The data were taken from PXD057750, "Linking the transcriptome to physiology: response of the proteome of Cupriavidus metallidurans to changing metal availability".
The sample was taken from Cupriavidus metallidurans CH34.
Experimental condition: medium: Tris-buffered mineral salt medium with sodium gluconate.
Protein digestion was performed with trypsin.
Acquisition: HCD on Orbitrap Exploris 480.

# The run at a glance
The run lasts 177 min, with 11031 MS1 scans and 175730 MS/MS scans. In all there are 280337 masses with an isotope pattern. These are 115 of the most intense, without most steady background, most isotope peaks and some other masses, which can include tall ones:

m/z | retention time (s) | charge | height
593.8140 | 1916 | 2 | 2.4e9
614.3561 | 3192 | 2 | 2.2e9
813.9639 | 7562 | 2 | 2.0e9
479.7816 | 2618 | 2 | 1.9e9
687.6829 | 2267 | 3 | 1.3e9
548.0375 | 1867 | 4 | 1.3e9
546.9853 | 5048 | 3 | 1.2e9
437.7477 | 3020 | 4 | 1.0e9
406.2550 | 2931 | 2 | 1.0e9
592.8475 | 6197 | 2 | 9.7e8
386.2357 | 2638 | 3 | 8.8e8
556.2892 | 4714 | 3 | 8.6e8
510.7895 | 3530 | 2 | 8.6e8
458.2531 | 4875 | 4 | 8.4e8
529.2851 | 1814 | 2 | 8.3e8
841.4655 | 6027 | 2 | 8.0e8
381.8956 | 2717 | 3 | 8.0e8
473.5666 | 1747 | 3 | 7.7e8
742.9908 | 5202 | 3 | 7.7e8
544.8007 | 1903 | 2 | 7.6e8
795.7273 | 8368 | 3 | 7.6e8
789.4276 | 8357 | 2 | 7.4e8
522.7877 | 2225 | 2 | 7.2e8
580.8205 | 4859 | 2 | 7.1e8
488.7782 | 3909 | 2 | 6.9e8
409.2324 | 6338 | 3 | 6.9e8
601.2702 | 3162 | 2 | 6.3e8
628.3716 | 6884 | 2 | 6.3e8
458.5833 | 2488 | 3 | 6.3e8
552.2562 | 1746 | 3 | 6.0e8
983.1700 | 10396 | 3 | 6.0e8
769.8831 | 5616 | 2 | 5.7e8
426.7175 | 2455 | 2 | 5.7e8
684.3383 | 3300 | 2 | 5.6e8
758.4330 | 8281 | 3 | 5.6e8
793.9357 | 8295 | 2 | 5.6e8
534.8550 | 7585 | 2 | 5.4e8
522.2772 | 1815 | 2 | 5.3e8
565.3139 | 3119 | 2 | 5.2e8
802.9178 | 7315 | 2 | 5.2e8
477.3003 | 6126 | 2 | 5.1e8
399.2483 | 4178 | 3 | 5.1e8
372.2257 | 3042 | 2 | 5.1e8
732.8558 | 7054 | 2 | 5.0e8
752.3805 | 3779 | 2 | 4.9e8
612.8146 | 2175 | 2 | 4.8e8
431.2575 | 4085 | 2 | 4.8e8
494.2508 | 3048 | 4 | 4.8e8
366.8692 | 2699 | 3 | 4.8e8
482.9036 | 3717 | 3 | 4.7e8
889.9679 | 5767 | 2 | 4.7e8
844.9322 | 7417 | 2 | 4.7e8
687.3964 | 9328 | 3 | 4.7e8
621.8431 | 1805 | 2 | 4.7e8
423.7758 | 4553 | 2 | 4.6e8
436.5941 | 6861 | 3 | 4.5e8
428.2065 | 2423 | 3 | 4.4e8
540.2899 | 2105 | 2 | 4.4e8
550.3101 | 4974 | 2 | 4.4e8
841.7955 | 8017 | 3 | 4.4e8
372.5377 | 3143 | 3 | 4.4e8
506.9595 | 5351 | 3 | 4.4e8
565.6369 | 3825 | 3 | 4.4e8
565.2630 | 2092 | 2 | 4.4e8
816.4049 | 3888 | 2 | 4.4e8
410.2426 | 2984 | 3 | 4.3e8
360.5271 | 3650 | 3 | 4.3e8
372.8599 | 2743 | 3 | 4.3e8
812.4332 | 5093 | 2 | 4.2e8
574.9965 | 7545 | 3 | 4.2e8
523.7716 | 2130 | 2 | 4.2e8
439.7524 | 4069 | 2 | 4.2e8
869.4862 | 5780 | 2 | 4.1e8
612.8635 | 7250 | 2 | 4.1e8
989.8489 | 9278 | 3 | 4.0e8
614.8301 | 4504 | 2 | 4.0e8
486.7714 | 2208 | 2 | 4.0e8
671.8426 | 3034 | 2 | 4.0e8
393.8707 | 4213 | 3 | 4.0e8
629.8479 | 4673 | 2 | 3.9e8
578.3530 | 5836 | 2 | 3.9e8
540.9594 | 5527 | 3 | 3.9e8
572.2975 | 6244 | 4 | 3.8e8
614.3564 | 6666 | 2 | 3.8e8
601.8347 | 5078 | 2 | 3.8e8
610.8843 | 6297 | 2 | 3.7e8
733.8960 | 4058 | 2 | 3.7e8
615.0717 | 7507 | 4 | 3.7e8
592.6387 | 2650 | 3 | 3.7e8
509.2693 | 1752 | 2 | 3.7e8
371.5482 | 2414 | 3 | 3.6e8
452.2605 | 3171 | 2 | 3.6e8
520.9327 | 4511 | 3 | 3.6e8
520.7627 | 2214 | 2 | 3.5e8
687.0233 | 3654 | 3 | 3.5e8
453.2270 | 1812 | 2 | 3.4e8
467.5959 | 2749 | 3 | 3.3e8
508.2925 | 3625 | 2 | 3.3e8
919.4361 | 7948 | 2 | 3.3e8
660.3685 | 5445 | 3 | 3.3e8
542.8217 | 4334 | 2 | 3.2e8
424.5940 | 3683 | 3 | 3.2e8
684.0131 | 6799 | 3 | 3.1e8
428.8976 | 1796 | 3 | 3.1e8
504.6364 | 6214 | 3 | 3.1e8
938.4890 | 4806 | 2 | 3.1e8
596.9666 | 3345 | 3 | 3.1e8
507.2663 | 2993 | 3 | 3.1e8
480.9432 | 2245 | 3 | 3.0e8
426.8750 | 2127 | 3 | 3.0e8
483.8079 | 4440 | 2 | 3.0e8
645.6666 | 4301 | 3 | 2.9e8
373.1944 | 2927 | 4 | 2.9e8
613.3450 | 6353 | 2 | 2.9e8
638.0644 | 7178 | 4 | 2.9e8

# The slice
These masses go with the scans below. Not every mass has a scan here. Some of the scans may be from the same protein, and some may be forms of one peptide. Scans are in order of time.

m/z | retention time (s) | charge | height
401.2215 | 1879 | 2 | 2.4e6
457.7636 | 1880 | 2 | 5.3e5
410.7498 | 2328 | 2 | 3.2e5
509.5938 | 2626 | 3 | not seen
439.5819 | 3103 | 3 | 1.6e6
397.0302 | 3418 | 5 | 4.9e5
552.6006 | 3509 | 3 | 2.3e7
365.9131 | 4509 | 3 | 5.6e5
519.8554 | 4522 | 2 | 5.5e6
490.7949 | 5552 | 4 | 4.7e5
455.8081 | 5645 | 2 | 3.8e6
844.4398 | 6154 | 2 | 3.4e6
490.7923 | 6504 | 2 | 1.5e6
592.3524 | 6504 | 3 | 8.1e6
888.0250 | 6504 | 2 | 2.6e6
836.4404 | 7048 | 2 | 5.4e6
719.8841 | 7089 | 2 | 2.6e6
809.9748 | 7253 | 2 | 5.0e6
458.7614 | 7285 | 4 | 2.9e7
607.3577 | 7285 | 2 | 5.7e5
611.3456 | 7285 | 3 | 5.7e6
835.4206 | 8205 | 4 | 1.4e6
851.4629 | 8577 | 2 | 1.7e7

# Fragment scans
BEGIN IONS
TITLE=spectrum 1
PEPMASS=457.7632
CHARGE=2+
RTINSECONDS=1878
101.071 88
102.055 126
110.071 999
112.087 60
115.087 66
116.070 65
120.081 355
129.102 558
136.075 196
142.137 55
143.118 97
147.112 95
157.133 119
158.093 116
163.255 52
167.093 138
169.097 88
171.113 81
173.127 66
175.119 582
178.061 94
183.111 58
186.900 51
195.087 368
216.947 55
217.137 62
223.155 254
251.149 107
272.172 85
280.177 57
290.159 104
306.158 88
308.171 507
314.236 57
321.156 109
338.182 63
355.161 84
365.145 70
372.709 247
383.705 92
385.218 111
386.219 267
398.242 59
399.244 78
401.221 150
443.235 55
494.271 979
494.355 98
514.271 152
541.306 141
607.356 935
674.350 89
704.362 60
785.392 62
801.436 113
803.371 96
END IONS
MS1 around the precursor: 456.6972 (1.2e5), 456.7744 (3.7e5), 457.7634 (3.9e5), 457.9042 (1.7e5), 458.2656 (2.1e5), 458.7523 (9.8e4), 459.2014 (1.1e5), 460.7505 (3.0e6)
Likeliest peptide: IGHIGVYR (0.99)
Protein: Uracil phosphoribosyltransferase (upp, Q1LQA2)
Annotation: Imm-H 110.071, y4 494.271, y5 607.356, y1 175.119, b3 308.171, internal GH 195.087, internal HI-CO 223.155, y6++ 372.709, Imm-Y 136.075, y7++ 401.221, internal GH-CO 167.093, y1-NH3 158.093, y7 801.436, y2-NH3 321.156, internal HI 251.149, b3-H2O 290.159, a2 143.118, b2 171.113, y2 338.182, Imm-R-NH3 112.087, a3 280.177

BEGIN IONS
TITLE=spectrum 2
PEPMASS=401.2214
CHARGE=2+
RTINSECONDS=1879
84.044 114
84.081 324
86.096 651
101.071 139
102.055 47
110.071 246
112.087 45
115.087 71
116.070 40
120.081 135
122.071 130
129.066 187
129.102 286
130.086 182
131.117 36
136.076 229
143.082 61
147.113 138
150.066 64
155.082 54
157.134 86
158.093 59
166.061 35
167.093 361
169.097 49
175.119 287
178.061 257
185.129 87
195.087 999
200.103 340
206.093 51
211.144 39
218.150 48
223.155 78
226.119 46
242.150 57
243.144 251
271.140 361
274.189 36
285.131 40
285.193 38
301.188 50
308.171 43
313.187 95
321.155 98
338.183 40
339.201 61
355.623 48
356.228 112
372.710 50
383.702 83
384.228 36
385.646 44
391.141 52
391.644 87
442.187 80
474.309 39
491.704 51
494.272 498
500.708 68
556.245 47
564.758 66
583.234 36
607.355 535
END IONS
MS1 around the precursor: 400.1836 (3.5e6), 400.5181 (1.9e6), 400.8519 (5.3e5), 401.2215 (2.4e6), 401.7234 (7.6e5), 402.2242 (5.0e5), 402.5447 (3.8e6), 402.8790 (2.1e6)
Against scan 1, this peptide measures about 113.08 Da lighter. The two peak together, so the shorter may have broken off the longer in the ion source. Recurring here: that scan's y1, y2, y4, y5 and y6++. Shifted by that mass: that scan's b3 to 195.087 (b2 here).
Likeliest peptide: GHIGVYR (0.98)
Protein: Uracil phosphoribosyltransferase (upp, Q1LQA2)
Annotation: b2 195.087, Imm-L/I 86.096, y5 607.355, y4 494.272, a2 167.093, y1 175.119, Imm-H 110.071, Imm-Y 136.076, y2-NH3 321.155, y1-NH3 158.093, y6++ 372.710, Imm-R-NH3 112.087, b3 308.171, y2 338.183

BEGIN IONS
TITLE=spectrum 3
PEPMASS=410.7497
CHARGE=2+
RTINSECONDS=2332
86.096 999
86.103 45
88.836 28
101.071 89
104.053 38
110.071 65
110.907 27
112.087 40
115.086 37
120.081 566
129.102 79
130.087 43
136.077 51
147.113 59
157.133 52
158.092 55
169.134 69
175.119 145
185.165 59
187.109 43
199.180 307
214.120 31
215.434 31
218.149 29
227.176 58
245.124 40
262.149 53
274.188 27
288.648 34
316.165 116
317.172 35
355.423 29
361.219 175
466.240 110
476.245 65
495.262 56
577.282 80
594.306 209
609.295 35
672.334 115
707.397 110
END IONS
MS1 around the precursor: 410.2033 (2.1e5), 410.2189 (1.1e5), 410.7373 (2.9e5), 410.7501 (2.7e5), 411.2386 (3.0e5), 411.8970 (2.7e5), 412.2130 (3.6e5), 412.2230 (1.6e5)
Likeliest peptide: ILVNYAK (0.98)
Protein: Protein translocase subunit SecY (secY, Q1LI57)
Annotation: Imm-L/I 86.096, a2 199.180, y1-H2O 129.102, y1 147.113, b2 227.176, y4 495.262, Imm-Y 136.077, y1-NH3 130.087, y2 218.149

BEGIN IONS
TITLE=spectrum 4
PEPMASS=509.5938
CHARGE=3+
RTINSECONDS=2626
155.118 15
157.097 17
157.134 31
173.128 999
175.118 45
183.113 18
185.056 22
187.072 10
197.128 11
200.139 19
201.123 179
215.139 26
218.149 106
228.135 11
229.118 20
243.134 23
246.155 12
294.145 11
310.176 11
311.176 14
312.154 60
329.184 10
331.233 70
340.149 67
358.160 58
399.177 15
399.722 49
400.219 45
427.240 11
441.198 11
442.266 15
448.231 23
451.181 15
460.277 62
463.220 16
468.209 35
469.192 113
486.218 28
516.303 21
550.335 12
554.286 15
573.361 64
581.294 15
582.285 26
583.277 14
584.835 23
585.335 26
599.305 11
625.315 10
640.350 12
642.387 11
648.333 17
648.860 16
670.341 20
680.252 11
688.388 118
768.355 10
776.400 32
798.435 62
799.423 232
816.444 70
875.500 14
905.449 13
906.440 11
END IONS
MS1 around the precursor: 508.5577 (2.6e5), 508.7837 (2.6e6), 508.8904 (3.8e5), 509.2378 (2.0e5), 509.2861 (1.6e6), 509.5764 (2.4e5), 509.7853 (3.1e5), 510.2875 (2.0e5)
Likeliest peptide: DDQHRPVEYLVR (0.80) / anything else (0.20)
Protein: Uracil phosphoribosyltransferase (upp, Q1LQA2), if the peptide is right
Annotation: y1 175.118, y9++ isotope 585.335, y9++ 584.835, y8++ 516.303, y10++ 648.860, y7 875.500, y4 550.335, y10-NH3++ 640.350

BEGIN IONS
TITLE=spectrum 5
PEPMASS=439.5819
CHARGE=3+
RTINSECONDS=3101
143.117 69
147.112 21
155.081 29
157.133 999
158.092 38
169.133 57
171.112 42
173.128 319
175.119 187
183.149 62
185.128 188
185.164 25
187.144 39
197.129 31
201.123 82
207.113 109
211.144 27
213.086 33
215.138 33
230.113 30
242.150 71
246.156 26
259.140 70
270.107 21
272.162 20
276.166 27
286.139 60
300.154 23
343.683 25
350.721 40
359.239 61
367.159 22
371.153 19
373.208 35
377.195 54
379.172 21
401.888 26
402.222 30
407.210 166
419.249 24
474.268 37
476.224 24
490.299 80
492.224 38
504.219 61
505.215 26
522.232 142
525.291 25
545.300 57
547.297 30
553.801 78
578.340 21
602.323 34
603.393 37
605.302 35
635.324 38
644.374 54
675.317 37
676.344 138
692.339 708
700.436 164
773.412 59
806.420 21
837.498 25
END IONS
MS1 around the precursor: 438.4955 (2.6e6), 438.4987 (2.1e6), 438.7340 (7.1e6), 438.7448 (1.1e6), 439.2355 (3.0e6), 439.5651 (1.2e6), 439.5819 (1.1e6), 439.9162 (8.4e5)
Likeliest peptide: IPGPDHPITITR (0.99)
Protein: DUF427 domain-containing protein (Rmet_4352, Q1LF59)
Annotation: y1 175.119, y6 700.436, y4 490.299, y10++ 553.801, y2-NH3 259.140, a2 183.149, y6++ 350.721, y1-NH3 158.092, y11++ 602.323, y11+++ isotope 402.222, b2 211.144, y2 276.166, y11+++ 401.888, y9++ 525.291, y7 837.498, y7++ 419.249, b6-H2O++ 300.154

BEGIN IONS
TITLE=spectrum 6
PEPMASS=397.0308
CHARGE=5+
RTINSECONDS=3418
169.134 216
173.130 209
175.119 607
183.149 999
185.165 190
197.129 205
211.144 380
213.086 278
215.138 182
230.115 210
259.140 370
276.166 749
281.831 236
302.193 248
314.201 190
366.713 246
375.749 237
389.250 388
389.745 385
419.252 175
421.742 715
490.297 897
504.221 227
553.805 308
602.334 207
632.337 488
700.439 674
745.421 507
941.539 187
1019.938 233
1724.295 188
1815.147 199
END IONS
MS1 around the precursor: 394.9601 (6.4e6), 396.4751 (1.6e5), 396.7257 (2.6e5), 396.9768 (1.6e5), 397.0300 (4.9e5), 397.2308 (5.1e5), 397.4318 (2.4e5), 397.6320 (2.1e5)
Against scan 5, the neutral mass is about 664.39 Da heavier. The peaks in common include scan 5's y1, y2, y4, y6, y7++, y10++ and y11++.
Likeliest peptide: PDKPVKIPGPDHPITITR (0.99)
Protein: DUF427 domain-containing protein (Rmet_4352, Q1LF59)
Annotation: internal IP-CO 183.149, y4 490.297, y2 276.166, y6 700.439, y1 175.119, b12-H2O++ 632.337, y3 389.250, b7++ 389.745, internal IP 211.144, y2-NH3 259.140, y10++ 553.805, b2 213.086, y5++ 302.193, internal PGPDH 504.221, internal PV-CO 169.134, y11++ 602.334, internal PV 197.129, internal IT 215.138, y7++ 419.252

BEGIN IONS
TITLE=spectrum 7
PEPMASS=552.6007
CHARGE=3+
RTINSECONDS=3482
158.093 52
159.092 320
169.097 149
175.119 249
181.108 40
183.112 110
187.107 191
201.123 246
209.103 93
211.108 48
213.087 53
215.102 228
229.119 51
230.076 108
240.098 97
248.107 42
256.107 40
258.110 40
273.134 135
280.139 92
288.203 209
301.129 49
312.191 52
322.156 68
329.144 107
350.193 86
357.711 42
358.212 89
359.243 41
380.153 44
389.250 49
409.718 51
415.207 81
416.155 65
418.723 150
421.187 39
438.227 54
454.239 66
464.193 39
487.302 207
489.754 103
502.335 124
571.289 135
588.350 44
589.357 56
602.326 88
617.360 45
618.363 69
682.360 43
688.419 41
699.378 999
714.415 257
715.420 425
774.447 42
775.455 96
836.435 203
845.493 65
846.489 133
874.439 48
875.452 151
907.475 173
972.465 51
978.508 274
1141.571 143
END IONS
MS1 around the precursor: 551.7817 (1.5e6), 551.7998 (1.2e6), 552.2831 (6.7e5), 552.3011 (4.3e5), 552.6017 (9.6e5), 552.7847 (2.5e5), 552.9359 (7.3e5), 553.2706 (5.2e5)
Likeliest peptide: VDNWYAAHPDQLAR (0.99)
Protein: Uncharacterized protein (Rmet_3471, Q1LHN3)
Annotation: y6 699.378, Imm-W 159.092, y9 978.508, y1 175.119, b2 215.102, y4 487.302, y7 836.435, a2 187.107, y8 907.475, y7++ 418.723, y10 1141.571, internal NW-CO 273.134, y10++ 571.289, internal DN 230.076, b3 329.144, y9++ 489.754, internal AH 209.103, internal AAH 280.139, y5 602.326, y6++ 350.193, y8++ 454.239, internal DNW 416.155, internal PD 213.087, y1-NH3 158.093, y7-H2O++ 409.718, internal NW 301.129, y6-NH3 682.360, y3 359.243, internal AH-CO 181.108, internal NWY 464.193, internal WYA 421.187

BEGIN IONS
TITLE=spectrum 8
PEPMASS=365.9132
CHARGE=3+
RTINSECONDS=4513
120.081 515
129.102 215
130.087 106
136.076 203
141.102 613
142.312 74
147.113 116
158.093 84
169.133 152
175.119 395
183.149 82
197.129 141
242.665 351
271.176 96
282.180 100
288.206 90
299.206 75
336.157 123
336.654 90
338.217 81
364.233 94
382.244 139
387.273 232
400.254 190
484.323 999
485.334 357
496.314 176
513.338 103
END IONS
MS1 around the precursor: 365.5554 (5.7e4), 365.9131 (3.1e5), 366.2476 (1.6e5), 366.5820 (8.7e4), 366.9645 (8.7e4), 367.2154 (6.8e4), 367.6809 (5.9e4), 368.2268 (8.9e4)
Likeliest peptide: (+57.02)-KLTIVPVLR (0.40) / K(+57.02)LTIVPVLR (0.35) / anything else (0.25)
The peaks do not settle the modification site.
Protein: Uracil phosphoribosyltransferase (upp, Q1LQA2), if the peptide is right
Annotation under the best match: y4 484.323, b2-H2O++ 141.102, y1 175.119, y4++ 242.665, y3 387.273, b3 400.254, b4-NH3 496.314, internal VP-CO 169.133, internal VP 197.129, b3-H2O 382.244, b4 513.338, b2-NH3 282.180, y2-NH3 271.176, y2 288.206, y1-NH3 158.093, b2 299.206

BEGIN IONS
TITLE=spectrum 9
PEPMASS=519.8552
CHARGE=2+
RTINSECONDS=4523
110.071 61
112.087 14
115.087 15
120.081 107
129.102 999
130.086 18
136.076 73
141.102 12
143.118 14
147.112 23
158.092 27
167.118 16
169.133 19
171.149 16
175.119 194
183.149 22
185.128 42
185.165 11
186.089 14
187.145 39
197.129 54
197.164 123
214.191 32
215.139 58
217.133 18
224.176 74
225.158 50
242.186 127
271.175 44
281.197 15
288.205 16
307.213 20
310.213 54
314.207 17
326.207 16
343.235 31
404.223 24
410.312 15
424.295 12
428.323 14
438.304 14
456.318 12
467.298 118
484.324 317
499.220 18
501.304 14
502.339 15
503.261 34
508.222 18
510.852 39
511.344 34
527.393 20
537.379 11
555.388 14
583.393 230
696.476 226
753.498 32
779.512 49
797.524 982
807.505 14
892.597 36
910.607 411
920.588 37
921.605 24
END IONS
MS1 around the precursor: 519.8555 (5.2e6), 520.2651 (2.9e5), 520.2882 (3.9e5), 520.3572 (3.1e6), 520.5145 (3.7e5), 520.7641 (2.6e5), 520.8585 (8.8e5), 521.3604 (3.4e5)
Likeliest peptide: KLTIVPVLR (0.99)
Protein: Uracil phosphoribosyltransferase (upp, Q1LQA2)
Annotation: y7 797.524, y8 910.607, y4 484.324, y5 583.393, y6 696.476, y1 175.119, b2 242.186, y4-NH3 467.298, b2-H2O 224.176, internal LT 215.139, internal VP 197.129, internal IVP 310.213, b2-NH3 225.158, y7-H2O 779.512, y2-NH3 271.175, precursor-H2O++ 510.852, internal LT-CO 187.145, y8-H2O 892.597, precursor-NH3++ 511.344, a2 214.191, b3 343.235, y1-NH3 158.092, a5 527.393, internal VP-CO 169.133, internal TIV 314.207, b3-NH3 326.207, y2 288.205, a4 428.323, b4-H2O 438.304, b5 555.388, Imm-R-NH3 112.087, b4 456.318, b5-H2O 537.379

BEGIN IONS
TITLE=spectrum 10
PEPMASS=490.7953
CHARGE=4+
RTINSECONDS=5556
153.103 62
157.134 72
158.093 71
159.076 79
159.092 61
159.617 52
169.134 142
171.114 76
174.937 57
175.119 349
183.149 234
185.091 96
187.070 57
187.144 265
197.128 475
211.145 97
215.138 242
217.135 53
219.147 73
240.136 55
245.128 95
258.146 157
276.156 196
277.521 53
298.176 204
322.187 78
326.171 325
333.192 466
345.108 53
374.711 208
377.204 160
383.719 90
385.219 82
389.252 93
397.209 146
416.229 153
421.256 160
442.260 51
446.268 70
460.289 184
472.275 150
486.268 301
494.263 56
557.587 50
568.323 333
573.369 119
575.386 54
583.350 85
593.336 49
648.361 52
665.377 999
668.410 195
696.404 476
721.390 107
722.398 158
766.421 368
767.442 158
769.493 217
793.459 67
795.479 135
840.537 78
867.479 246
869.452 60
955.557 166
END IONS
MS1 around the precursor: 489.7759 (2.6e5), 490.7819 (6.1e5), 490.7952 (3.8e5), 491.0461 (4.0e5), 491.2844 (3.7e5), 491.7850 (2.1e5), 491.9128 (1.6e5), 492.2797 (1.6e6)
Likeliest peptide: RIDTPLVPLDAPVIAGK(+57.02)K (0.70) / anything else (0.30)
Protein: Uracil phosphoribosyltransferase (upp, Q1LQA2), if the peptide is right
Annotation: b6 696.404, b4 486.268, y7 769.493, a6 668.410, y4 460.289, y9 955.557, b7 795.479, y5 573.369, y3 389.252, y11++ 583.350, b3 385.219, y8 840.537

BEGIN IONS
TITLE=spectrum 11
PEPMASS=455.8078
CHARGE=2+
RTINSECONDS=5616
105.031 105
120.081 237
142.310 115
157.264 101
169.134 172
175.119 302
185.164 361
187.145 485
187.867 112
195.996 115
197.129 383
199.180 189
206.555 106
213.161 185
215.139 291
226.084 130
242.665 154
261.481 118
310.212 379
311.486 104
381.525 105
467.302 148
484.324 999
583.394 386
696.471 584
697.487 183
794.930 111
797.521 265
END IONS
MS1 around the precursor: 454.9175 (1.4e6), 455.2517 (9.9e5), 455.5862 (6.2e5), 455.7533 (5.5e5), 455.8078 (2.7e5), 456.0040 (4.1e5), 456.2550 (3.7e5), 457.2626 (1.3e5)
Against scan 9, the neutral mass is about 128.09 Da lighter. Shared peaks include scan 9's y1, y4, y5, y6 and y7. Shifted by that mass: scan 9's b3 to 215.139 (b2 here).
Likeliest peptide: LTIVPVLR (0.99)
Protein: Uracil phosphoribosyltransferase (upp, Q1LQA2)
Annotation: y4 484.324, y6 696.471, a2 187.145, y5 583.394, b2-H2O 197.129, b3-H2O 310.212, internal IV-CO 185.164, y1 175.119, b2 215.139, y7 797.521, internal IV 213.161, y4++ 242.665, y4-NH3 467.302

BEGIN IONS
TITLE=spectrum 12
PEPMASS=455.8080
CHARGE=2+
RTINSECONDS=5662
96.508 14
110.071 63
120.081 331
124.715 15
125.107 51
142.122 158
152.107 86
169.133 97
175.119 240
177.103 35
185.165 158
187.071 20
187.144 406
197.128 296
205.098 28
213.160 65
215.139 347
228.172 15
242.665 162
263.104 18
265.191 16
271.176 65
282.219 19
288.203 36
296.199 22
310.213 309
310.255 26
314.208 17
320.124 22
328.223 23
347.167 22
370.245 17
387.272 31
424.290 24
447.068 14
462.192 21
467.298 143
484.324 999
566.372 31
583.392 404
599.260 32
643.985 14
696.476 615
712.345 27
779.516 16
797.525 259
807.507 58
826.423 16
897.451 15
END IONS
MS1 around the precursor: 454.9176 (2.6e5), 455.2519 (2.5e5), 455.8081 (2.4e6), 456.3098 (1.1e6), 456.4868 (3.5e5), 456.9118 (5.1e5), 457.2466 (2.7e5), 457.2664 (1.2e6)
The same precursor as scan 11. Shared peaks include that scan's b2, y1, y4, y4++, y5, y6 and y7.
Likeliest peptide: LTIVPVLR (0.99)
Protein: Uracil phosphoribosyltransferase (upp, Q1LQA2)
Annotation: y4 484.324, y6 696.476, a2 187.144, y5 583.392, b2 215.139, b3-H2O 310.213, b2-H2O 197.128, y7 797.525, y1 175.119, y4++ 242.665, internal IV-CO 185.165, y4-NH3 467.298, internal IV 213.160, y2-NH3 271.176, y2 288.203, y3 387.272, b3 328.223, y3-NH3 370.245, internal TIV 314.208, y7-H2O 779.516

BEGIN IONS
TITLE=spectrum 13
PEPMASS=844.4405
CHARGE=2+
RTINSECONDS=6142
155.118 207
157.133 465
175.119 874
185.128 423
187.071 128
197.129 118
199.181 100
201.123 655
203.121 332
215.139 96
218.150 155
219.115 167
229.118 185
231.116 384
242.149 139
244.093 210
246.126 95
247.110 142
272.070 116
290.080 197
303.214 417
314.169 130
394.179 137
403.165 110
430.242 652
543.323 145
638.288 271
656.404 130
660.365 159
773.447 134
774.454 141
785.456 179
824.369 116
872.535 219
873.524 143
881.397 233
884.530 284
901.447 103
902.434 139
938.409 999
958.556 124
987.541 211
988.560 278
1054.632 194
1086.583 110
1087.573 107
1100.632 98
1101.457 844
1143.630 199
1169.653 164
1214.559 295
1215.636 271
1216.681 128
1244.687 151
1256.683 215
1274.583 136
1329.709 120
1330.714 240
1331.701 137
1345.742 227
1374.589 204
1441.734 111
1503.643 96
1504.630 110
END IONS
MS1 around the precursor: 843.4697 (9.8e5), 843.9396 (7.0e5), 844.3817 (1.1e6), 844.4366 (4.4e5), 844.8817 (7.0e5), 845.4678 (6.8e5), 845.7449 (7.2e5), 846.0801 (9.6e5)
Likeliest peptide: AGVGM(+15.99)SDGLVELIPSAR (0.99)
Protein: Uracil phosphoribosyltransferase (upp, Q1LQA2)
Annotation: y1 175.119, y4 430.242, y8 884.530, y12 1256.683, y10 1054.632, y7 785.456, y11 1169.653, y5 543.323, y6 656.404

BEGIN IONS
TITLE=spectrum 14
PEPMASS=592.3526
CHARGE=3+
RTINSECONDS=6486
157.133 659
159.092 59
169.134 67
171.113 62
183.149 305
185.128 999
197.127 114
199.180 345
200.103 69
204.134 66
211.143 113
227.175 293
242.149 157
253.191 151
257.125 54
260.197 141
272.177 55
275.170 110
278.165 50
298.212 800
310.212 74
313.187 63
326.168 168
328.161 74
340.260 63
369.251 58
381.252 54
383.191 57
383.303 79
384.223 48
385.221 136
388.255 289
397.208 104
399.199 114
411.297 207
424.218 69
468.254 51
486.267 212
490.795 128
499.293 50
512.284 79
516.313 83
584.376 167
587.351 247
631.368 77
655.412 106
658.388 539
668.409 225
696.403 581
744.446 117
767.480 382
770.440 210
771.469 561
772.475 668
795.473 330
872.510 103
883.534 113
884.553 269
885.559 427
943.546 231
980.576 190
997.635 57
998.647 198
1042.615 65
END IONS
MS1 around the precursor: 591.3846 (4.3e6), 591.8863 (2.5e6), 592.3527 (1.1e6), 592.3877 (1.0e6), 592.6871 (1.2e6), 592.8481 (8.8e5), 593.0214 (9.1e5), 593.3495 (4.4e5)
Likeliest peptide: RIDTPLVPLDAPVIAGK (0.99)
Protein: Uracil phosphoribosyltransferase (upp, Q1LQA2)
Annotation: b6 696.403, a7 767.480, b7 795.473, y4 388.255, a6 668.409, b4 486.267, y8 770.440, y10 980.576, internal PLD 326.168, y6 584.376, internal IAG 242.149, b3 385.221, y10++ 490.795, y9 883.534, y3 275.170, y7 655.412, internal PLDA 397.208, internal PLV 310.212, y2 204.134, internal DAPV 383.191, internal APVI 381.252, b4-H2O 468.254
Likely interfering peptide: ALLLLAAQGAIK (2+, m/z 591.38): b2 185.128, y2 260.197, b3 298.212, b4 411.297, y5 516.313, y6 587.351, y7 658.388, y8 771.469, y9 884.553, y10 997.635

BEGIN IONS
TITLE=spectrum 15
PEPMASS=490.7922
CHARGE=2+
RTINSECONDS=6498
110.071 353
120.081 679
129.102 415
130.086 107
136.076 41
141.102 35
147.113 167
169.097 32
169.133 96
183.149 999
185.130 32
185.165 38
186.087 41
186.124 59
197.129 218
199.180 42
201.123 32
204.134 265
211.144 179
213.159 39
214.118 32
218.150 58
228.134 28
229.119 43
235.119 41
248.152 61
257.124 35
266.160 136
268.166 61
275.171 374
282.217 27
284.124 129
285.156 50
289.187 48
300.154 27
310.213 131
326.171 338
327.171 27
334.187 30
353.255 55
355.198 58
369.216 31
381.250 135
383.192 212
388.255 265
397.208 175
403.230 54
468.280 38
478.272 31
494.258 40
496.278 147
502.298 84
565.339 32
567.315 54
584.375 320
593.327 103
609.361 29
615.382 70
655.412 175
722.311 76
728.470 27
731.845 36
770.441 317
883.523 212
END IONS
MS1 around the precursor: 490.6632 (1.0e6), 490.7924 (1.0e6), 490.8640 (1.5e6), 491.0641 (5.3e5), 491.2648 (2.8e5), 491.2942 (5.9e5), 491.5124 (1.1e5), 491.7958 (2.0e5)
Against scan 14, this peptide measures about 794.47 Da lighter. The two peak together, so the shorter may have broken off the longer in the ion source. The peaks in common include that scan's y2, y3, y4, y6, y7, y8 and y9.
Likeliest peptide: PLDAPVIAGK (0.99)
Protein: Uracil phosphoribosyltransferase (upp, Q1LQA2)
Annotation: a2 183.149, y1-H2O 129.102, y3 275.171, b3 326.171, y6 584.375, y8 770.441, y2 204.134, y4 388.255, internal PV 197.129, internal DAPV 383.192, y9 883.523, b2 211.144, b4 397.208, y7 655.412, y1 147.113, internal APVI 381.250, internal PVI 310.213, internal DAP 284.124, y1-NH3 130.086, b6 593.327, internal PV-CO 169.133, internal APV 268.166, y2-H2O 186.124, internal LD 229.119, b5 494.258, internal VI 213.159, internal VI-CO 185.165, internal AP-CO 141.102, internal LD-CO 201.123, internal AP 169.097, a4 369.216, internal LDA 300.154

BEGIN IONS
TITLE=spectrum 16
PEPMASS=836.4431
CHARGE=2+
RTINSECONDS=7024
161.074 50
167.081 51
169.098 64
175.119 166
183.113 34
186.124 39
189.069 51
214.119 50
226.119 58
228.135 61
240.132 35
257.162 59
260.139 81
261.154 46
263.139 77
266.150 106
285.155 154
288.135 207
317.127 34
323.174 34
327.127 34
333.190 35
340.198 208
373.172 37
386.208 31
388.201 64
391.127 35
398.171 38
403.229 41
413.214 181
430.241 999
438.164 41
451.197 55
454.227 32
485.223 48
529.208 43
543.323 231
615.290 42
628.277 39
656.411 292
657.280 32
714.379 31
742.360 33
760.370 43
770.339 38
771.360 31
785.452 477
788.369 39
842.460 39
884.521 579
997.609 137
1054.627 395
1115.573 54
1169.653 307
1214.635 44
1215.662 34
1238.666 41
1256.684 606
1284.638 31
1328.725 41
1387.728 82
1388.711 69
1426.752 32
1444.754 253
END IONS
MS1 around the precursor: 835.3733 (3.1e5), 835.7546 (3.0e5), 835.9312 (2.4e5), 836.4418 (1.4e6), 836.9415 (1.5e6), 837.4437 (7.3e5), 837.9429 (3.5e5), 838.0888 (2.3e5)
Compared with scan 13, the neutral mass is about 15.99 Da lighter. Recurring here: scan 13's y4, y5, y6, y7, y8, y10, y11 and y12.
Likeliest peptide: AGVGMSDGLVELIPSAR (0.99)
Protein: Uracil phosphoribosyltransferase (upp, Q1LQA2)
Annotation: y4 430.241, y12 1256.684, y8 884.521, y7 785.452, y10 1054.627, y11 1169.653, y6 656.411, y14 1444.754, y5 543.323, y4-NH3 413.214, y1 175.119, b4 285.155, y9 997.609, y13 1387.728, b3 228.135, a4 257.162, internal GM 189.069, internal GM-CO 161.074, internal GVG 214.119, b6-H2O 485.223, a9 760.370, y12-H2O 1238.666, b9 788.369, internal SDGL 373.172, y3 333.190, internal GMSD 391.127

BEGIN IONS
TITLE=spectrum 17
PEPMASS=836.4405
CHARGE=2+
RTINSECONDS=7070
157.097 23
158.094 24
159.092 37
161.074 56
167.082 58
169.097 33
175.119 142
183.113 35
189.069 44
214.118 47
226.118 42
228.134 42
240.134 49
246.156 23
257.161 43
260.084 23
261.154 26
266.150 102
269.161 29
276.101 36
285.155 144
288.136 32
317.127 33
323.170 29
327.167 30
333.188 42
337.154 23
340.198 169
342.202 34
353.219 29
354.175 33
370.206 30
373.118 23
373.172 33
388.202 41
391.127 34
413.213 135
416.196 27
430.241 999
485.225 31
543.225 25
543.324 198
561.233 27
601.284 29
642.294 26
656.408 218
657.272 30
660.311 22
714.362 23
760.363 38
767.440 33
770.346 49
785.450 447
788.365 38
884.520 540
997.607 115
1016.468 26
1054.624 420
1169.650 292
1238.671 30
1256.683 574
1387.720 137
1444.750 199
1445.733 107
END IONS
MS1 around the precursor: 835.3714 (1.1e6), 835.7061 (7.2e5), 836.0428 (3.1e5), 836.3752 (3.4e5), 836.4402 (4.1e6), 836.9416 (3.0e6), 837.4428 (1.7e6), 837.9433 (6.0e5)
Same precursor as scan 16. Shared peaks include scan 16's y7, y8, y9, y10, y11, y12, y13 and y14.
Likeliest peptide: AGVGMSDGLVELIPSAR (0.99)
Protein: Uracil phosphoribosyltransferase (upp, Q1LQA2)
Annotation: y4 430.241, y12 1256.683, y8 884.520, y7 785.450, y10 1054.624, y11 1169.650, y6 656.408, y14 1444.750, y5 543.324, b4 285.155, y1 175.119, y13 1387.720, y4-NH3 413.213, y9 997.607, internal GM-CO 161.074, b9-H2O 770.346, internal GVG 214.118, internal GM 189.069, a4 257.161, y3 333.188, b3 228.134, a5 388.202, b9 788.365, a9 760.363, internal GMS 276.101, internal LVE 342.202, internal GMSD 391.127, y7-H2O 767.440, internal SDGL 373.172, internal VGM 288.136, b8-H2O 657.272, y12-H2O 1238.671, b5 416.196, b11 1016.468, y1-NH3 158.094, y14-NH3++ 714.362, internal GV 157.097, y2 246.156

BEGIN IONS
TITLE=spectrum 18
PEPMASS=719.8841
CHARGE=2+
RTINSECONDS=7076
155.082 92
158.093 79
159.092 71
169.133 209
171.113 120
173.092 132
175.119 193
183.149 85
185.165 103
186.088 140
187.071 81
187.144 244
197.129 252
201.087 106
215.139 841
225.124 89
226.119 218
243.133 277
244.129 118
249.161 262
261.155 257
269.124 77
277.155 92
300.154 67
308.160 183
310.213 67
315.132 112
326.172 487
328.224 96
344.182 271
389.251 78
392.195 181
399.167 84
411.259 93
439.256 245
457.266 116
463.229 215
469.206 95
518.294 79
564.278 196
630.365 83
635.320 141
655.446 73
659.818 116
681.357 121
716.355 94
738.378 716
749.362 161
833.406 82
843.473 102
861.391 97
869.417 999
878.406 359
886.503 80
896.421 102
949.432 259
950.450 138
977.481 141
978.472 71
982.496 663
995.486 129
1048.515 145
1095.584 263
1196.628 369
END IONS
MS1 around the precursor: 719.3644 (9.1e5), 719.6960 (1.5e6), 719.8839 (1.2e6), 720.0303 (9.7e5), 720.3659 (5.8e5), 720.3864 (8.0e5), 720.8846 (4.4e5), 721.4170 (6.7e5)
Likeliest peptide: EITLLMGYEITR (0.99)
Protein: Uracil phosphoribosyltransferase (upp, Q1LQA2)
Annotation: y7 869.417, a2 215.139, y6 738.378, y8 982.496, b3-H2O 326.172, y10 1196.628, b2 243.133, b3 344.182, y9 1095.584, b4-H2O 439.256, y1 175.119, y5 681.357, b4 457.266, internal ITL 328.224, b2-H2O 225.124, y1-NH3 158.093, y4 518.294, y3 389.251, internal ITL-H2O 310.213
Likely interfering peptide: YLGEQGFTVLVAENATAMNK (3+, m/z 719.36): y2 261.155, b2 277.155, y3 392.195, y5 564.278, y6 635.320, y7 749.362, y8 878.406, b9 995.486, y10 1048.515

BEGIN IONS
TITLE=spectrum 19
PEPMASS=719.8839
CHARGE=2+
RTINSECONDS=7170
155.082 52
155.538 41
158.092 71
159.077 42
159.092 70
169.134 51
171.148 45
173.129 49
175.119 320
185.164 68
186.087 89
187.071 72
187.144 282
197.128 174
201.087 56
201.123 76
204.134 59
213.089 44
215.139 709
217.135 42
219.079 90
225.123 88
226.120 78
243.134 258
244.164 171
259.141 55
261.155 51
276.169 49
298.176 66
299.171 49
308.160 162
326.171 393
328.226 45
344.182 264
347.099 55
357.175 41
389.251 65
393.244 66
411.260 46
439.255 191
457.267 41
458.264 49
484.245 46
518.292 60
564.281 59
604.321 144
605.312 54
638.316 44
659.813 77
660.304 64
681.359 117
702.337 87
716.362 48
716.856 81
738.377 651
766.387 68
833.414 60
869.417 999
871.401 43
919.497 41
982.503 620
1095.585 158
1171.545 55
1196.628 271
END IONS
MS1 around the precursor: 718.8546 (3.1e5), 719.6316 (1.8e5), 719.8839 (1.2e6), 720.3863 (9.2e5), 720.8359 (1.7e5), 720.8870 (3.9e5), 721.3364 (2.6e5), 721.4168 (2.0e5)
Same precursor as scan 18, but 2 min later. The peaks in common include that scan's y3, y4, y5, y6, y7, y8, y9 and y10.
Likeliest peptide: EITLLMGYEITR (0.99)
Protein: Uracil phosphoribosyltransferase (upp, Q1LQA2)
Annotation: y7 869.417, a2 215.139, y6 738.377, y8 982.503, b3-H2O 326.171, y1 175.119, y10 1196.628, b3 344.182, b2 243.134, b4-H2O 439.255, y9 1095.585, y5 681.359, b2-H2O 225.123, y1-NH3 158.092, y3 389.251, y4 518.292, y2-NH3 259.141, y2 276.169, internal ITL 328.226, b4 457.267

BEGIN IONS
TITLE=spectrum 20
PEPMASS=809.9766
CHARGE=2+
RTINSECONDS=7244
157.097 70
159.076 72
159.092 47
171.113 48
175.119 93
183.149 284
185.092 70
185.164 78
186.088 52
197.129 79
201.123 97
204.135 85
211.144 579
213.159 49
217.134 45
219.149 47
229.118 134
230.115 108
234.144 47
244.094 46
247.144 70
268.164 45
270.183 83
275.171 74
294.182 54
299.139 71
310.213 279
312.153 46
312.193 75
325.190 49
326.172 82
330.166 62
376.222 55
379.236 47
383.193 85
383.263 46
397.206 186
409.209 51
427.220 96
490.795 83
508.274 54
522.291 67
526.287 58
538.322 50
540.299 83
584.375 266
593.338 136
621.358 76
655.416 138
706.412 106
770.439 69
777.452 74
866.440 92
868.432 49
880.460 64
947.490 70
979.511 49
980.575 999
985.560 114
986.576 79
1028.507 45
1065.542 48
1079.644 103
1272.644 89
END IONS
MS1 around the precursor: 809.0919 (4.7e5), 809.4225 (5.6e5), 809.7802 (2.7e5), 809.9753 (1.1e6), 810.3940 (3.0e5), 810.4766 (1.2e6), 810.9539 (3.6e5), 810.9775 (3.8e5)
Compared with scan 14, this peptide measures about 156.10 Da lighter. The peaks in common include scan 14's y2, y3, y6, y7, y8, y10 and y10++. Moved by the same mass: scan 14's b3 to 229.118 (b2 here), b4 to 330.166 (b3 here), b6 to 540.299 (b5 here).
Likeliest peptide: IDTPLVPLDAPVIAGK (0.99)
Protein: Uracil phosphoribosyltransferase (upp, Q1LQA2)
Annotation: y10 980.575, internal PLV 310.213, y6 584.375, internal PLDA 397.206, y7 655.416, b2 229.118, y11 1079.644, a2 201.123, b4 427.220, y2 204.135, internal DAPV 383.193, b5 540.299, y10++ 490.795, internal PLD 326.172, b6-H2O 621.358, internal TPL 312.193, y3 275.171, y8 770.439, b5-H2O 522.291, b3 330.166, internal TPL-H2O 294.182, b4-H2O 409.209, b3-H2O 312.153, internal APV 268.164

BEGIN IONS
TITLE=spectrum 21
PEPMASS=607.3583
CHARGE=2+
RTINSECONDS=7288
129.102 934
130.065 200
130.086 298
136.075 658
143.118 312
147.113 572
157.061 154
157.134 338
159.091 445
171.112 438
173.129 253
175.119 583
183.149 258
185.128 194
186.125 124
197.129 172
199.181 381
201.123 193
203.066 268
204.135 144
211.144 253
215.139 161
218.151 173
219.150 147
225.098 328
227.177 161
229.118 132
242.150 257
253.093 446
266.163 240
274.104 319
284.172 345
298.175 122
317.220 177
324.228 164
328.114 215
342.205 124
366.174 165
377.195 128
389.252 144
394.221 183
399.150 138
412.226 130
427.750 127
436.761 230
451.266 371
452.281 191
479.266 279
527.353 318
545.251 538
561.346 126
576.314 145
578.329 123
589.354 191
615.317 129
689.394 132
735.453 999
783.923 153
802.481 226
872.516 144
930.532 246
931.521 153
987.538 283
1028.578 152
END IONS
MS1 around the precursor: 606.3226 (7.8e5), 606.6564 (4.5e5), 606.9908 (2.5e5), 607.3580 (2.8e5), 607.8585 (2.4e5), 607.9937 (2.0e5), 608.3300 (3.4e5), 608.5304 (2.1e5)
Likeliest peptide: ILDHPLIQHK (0.99)
Protein: Uracil phosphoribosyltransferase (upp, Q1LQA2)
Annotation: y6 735.453, y1-H2O 129.102, y1 147.113, a2 199.181, a4 451.266, y2 284.172, y1-NH3 130.086, y8 987.538, b4 479.266, b8 930.532, y2-H2O 266.163, y7++ 436.761, b7 802.481, y3-H2O 394.221, internal PLI 324.228, b2 227.177, b5 576.314, y7 872.516, b6 689.394, y3 412.226, b3 342.205

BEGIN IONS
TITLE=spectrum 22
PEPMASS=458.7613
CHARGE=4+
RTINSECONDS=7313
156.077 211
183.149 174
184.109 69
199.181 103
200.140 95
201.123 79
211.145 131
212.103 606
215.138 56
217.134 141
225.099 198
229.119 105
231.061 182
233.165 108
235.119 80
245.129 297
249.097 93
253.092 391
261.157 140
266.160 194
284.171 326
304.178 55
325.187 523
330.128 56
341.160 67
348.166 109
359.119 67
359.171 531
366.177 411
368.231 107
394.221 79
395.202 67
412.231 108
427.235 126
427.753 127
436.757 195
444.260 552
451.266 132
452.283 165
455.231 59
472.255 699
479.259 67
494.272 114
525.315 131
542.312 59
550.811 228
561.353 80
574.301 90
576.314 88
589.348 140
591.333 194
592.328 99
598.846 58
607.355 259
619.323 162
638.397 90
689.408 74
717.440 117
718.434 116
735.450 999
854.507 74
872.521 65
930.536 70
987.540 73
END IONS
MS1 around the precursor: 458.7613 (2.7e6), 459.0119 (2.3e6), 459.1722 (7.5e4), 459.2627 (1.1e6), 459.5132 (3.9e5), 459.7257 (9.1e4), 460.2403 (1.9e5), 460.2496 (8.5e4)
Compared with scan 21, this peptide measures about 618.31 Da heavier. The two peak together, so the shorter may have broken off the longer in the ion source. Recurring here: scan 21's y2, y3, y6, y7++ and y8.
Likeliest peptide: FPNLFILDHPLIQHK (0.99)
Protein: Uracil phosphoribosyltransferase (upp, Q1LQA2)
Annotation: y6 735.450, b4 472.255, internal PN 212.103, a4 444.260, b3 359.171, internal PNL 325.187, internal LDH 366.177, internal DH 253.092, y2 284.171, b2 245.129, y10++ 607.355, y9++ 550.811, internal DH-CO 225.099, y7++ 436.757, y2-H2O 266.160, internal PL-CO 183.149, internal PLIQ 452.283, b5 619.323, a2 217.134, internal LF 261.157, internal PLIQH 589.348, internal PL 211.145, y4 525.315, y8++ 494.272, internal LF-CO 233.165, y3 412.231, y6++ 368.231, internal LD 229.119, y5 638.397, internal HP 235.119, internal LD-CO 201.123, y3-H2O 394.221, y8 987.540, internal PN-CO 184.109, y3-NH3 395.202, internal ILDH 479.259, b3-H2O 341.160, b4-NH3 455.231, y10-NH3++ 598.846

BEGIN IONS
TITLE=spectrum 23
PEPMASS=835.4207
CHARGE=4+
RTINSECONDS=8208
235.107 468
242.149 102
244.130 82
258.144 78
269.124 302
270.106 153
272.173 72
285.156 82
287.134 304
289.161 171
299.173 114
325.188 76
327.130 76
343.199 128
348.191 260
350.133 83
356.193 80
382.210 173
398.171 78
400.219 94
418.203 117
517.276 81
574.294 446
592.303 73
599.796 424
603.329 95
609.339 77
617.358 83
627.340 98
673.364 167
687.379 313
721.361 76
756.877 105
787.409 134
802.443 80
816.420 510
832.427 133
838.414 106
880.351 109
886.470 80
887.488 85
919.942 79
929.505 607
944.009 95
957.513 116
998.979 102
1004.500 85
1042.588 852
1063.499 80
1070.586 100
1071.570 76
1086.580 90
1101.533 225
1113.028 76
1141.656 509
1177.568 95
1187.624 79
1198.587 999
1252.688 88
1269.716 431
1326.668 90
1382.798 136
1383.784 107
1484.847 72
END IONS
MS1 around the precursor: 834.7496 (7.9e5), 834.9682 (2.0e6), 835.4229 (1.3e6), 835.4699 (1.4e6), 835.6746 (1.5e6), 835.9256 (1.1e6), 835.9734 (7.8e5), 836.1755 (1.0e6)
Likeliest peptide: AYLVGIANLAQVESAYYADKPPGDTQSIMPR (0.99)
Protein: Uncharacterized protein (Rmet_3471, Q1LHN3)
Annotation: y11 1198.587, b2 235.107, y11++ 599.796, b3 348.191, y10 1101.533, internal PGD 270.106, y7 832.427, internal IAN 299.173, y15++ 838.414, y14++ 756.877, y18++ 998.979, internal GIA 242.149, y5 603.329, y12 1326.668, y9 1004.500, internal YAD 350.133, b6 617.358, y19++ 1063.499, internal GIAN 356.193, b8 802.443, b23-H2O++ 1187.624, y16++ 919.942, internal AYY 398.171, y13++ 721.361, y20++ 1113.028, y2 272.173
Likely interfering peptide: GQTLQVLLELGVEGGR (2+, m/z 834.97): b3 287.134, y3 289.161, b4 400.219, y4 418.203, y5 517.276, y6 574.294, y7 687.379, y8 816.420, y9 929.505, y10 1042.588, y11 1141.656, y12 1269.716, y13 1382.798

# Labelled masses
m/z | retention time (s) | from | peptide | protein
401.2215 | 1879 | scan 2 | GHIGVYR | upp
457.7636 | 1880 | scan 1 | IGHIGVYR | upp
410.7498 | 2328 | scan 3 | ILVNYAK | secY
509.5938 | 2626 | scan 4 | DDQHRPVEYLVR (uncertain) | upp, if the peptide is right
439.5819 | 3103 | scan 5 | IPGPDHPITITR | DUF427 domain-containing protein (Q1LF59)
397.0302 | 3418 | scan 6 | PDKPVKIPGPDHPITITR | DUF427 domain-containing protein (Q1LF59)
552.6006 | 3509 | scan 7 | VDNWYAAHPDQLAR | Uncharacterized protein (Q1LHN3)
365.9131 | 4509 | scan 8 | (+57.02)-KLTIVPVLR (only a guess) | upp, if the peptide is right
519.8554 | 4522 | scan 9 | KLTIVPVLR | upp
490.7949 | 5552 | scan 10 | RIDTPLVPLDAPVIAGK(+57.02)K (uncertain) | upp, if the peptide is right
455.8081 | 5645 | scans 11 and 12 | LTIVPVLR | upp
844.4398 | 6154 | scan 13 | AGVGM(+15.99)SDGLVELIPSAR | upp
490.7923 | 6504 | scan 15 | PLDAPVIAGK | upp
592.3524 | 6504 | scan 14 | RIDTPLVPLDAPVIAGK | upp
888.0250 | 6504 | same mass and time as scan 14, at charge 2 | RIDTPLVPLDAPVIAGK | upp
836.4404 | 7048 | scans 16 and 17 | AGVGMSDGLVELIPSAR | upp
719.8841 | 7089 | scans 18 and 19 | EITLLMGYEITR | upp
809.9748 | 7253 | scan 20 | IDTPLVPLDAPVIAGK | upp
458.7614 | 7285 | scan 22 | FPNLFILDHPLIQHK | upp
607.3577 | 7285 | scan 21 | ILDHPLIQHK | upp
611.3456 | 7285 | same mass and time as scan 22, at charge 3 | FPNLFILDHPLIQHK | upp
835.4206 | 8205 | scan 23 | AYLVGIANLAQVESAYYADKPPGDTQSIMPR | Uncharacterized protein (Q1LHN3)
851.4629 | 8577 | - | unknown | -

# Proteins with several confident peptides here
- Scans 1, 2, 9, 11, 12, 13, 14, 15, 16, 17, 18, 19, 20, 21 and 22: 11 peptides of Uracil phosphoribosyltransferase (upp, Q1LQA2). These scans cover residues 7-21, 41-52 and 60-110 of its 216 residues. Scans 4, 8 and 10 may belong here too.
- Scans 5 and 6: 2 peptides of DUF427 domain-containing protein (Rmet_4352, Q1LF59). These scans cover residues 2-19 of its 125 residues.
- Scans 7 and 23: 2 peptides of Uncharacterized protein (Rmet_3471, Q1LHN3). These scans cover residues 47-77 and 94-107 of its 126 residues.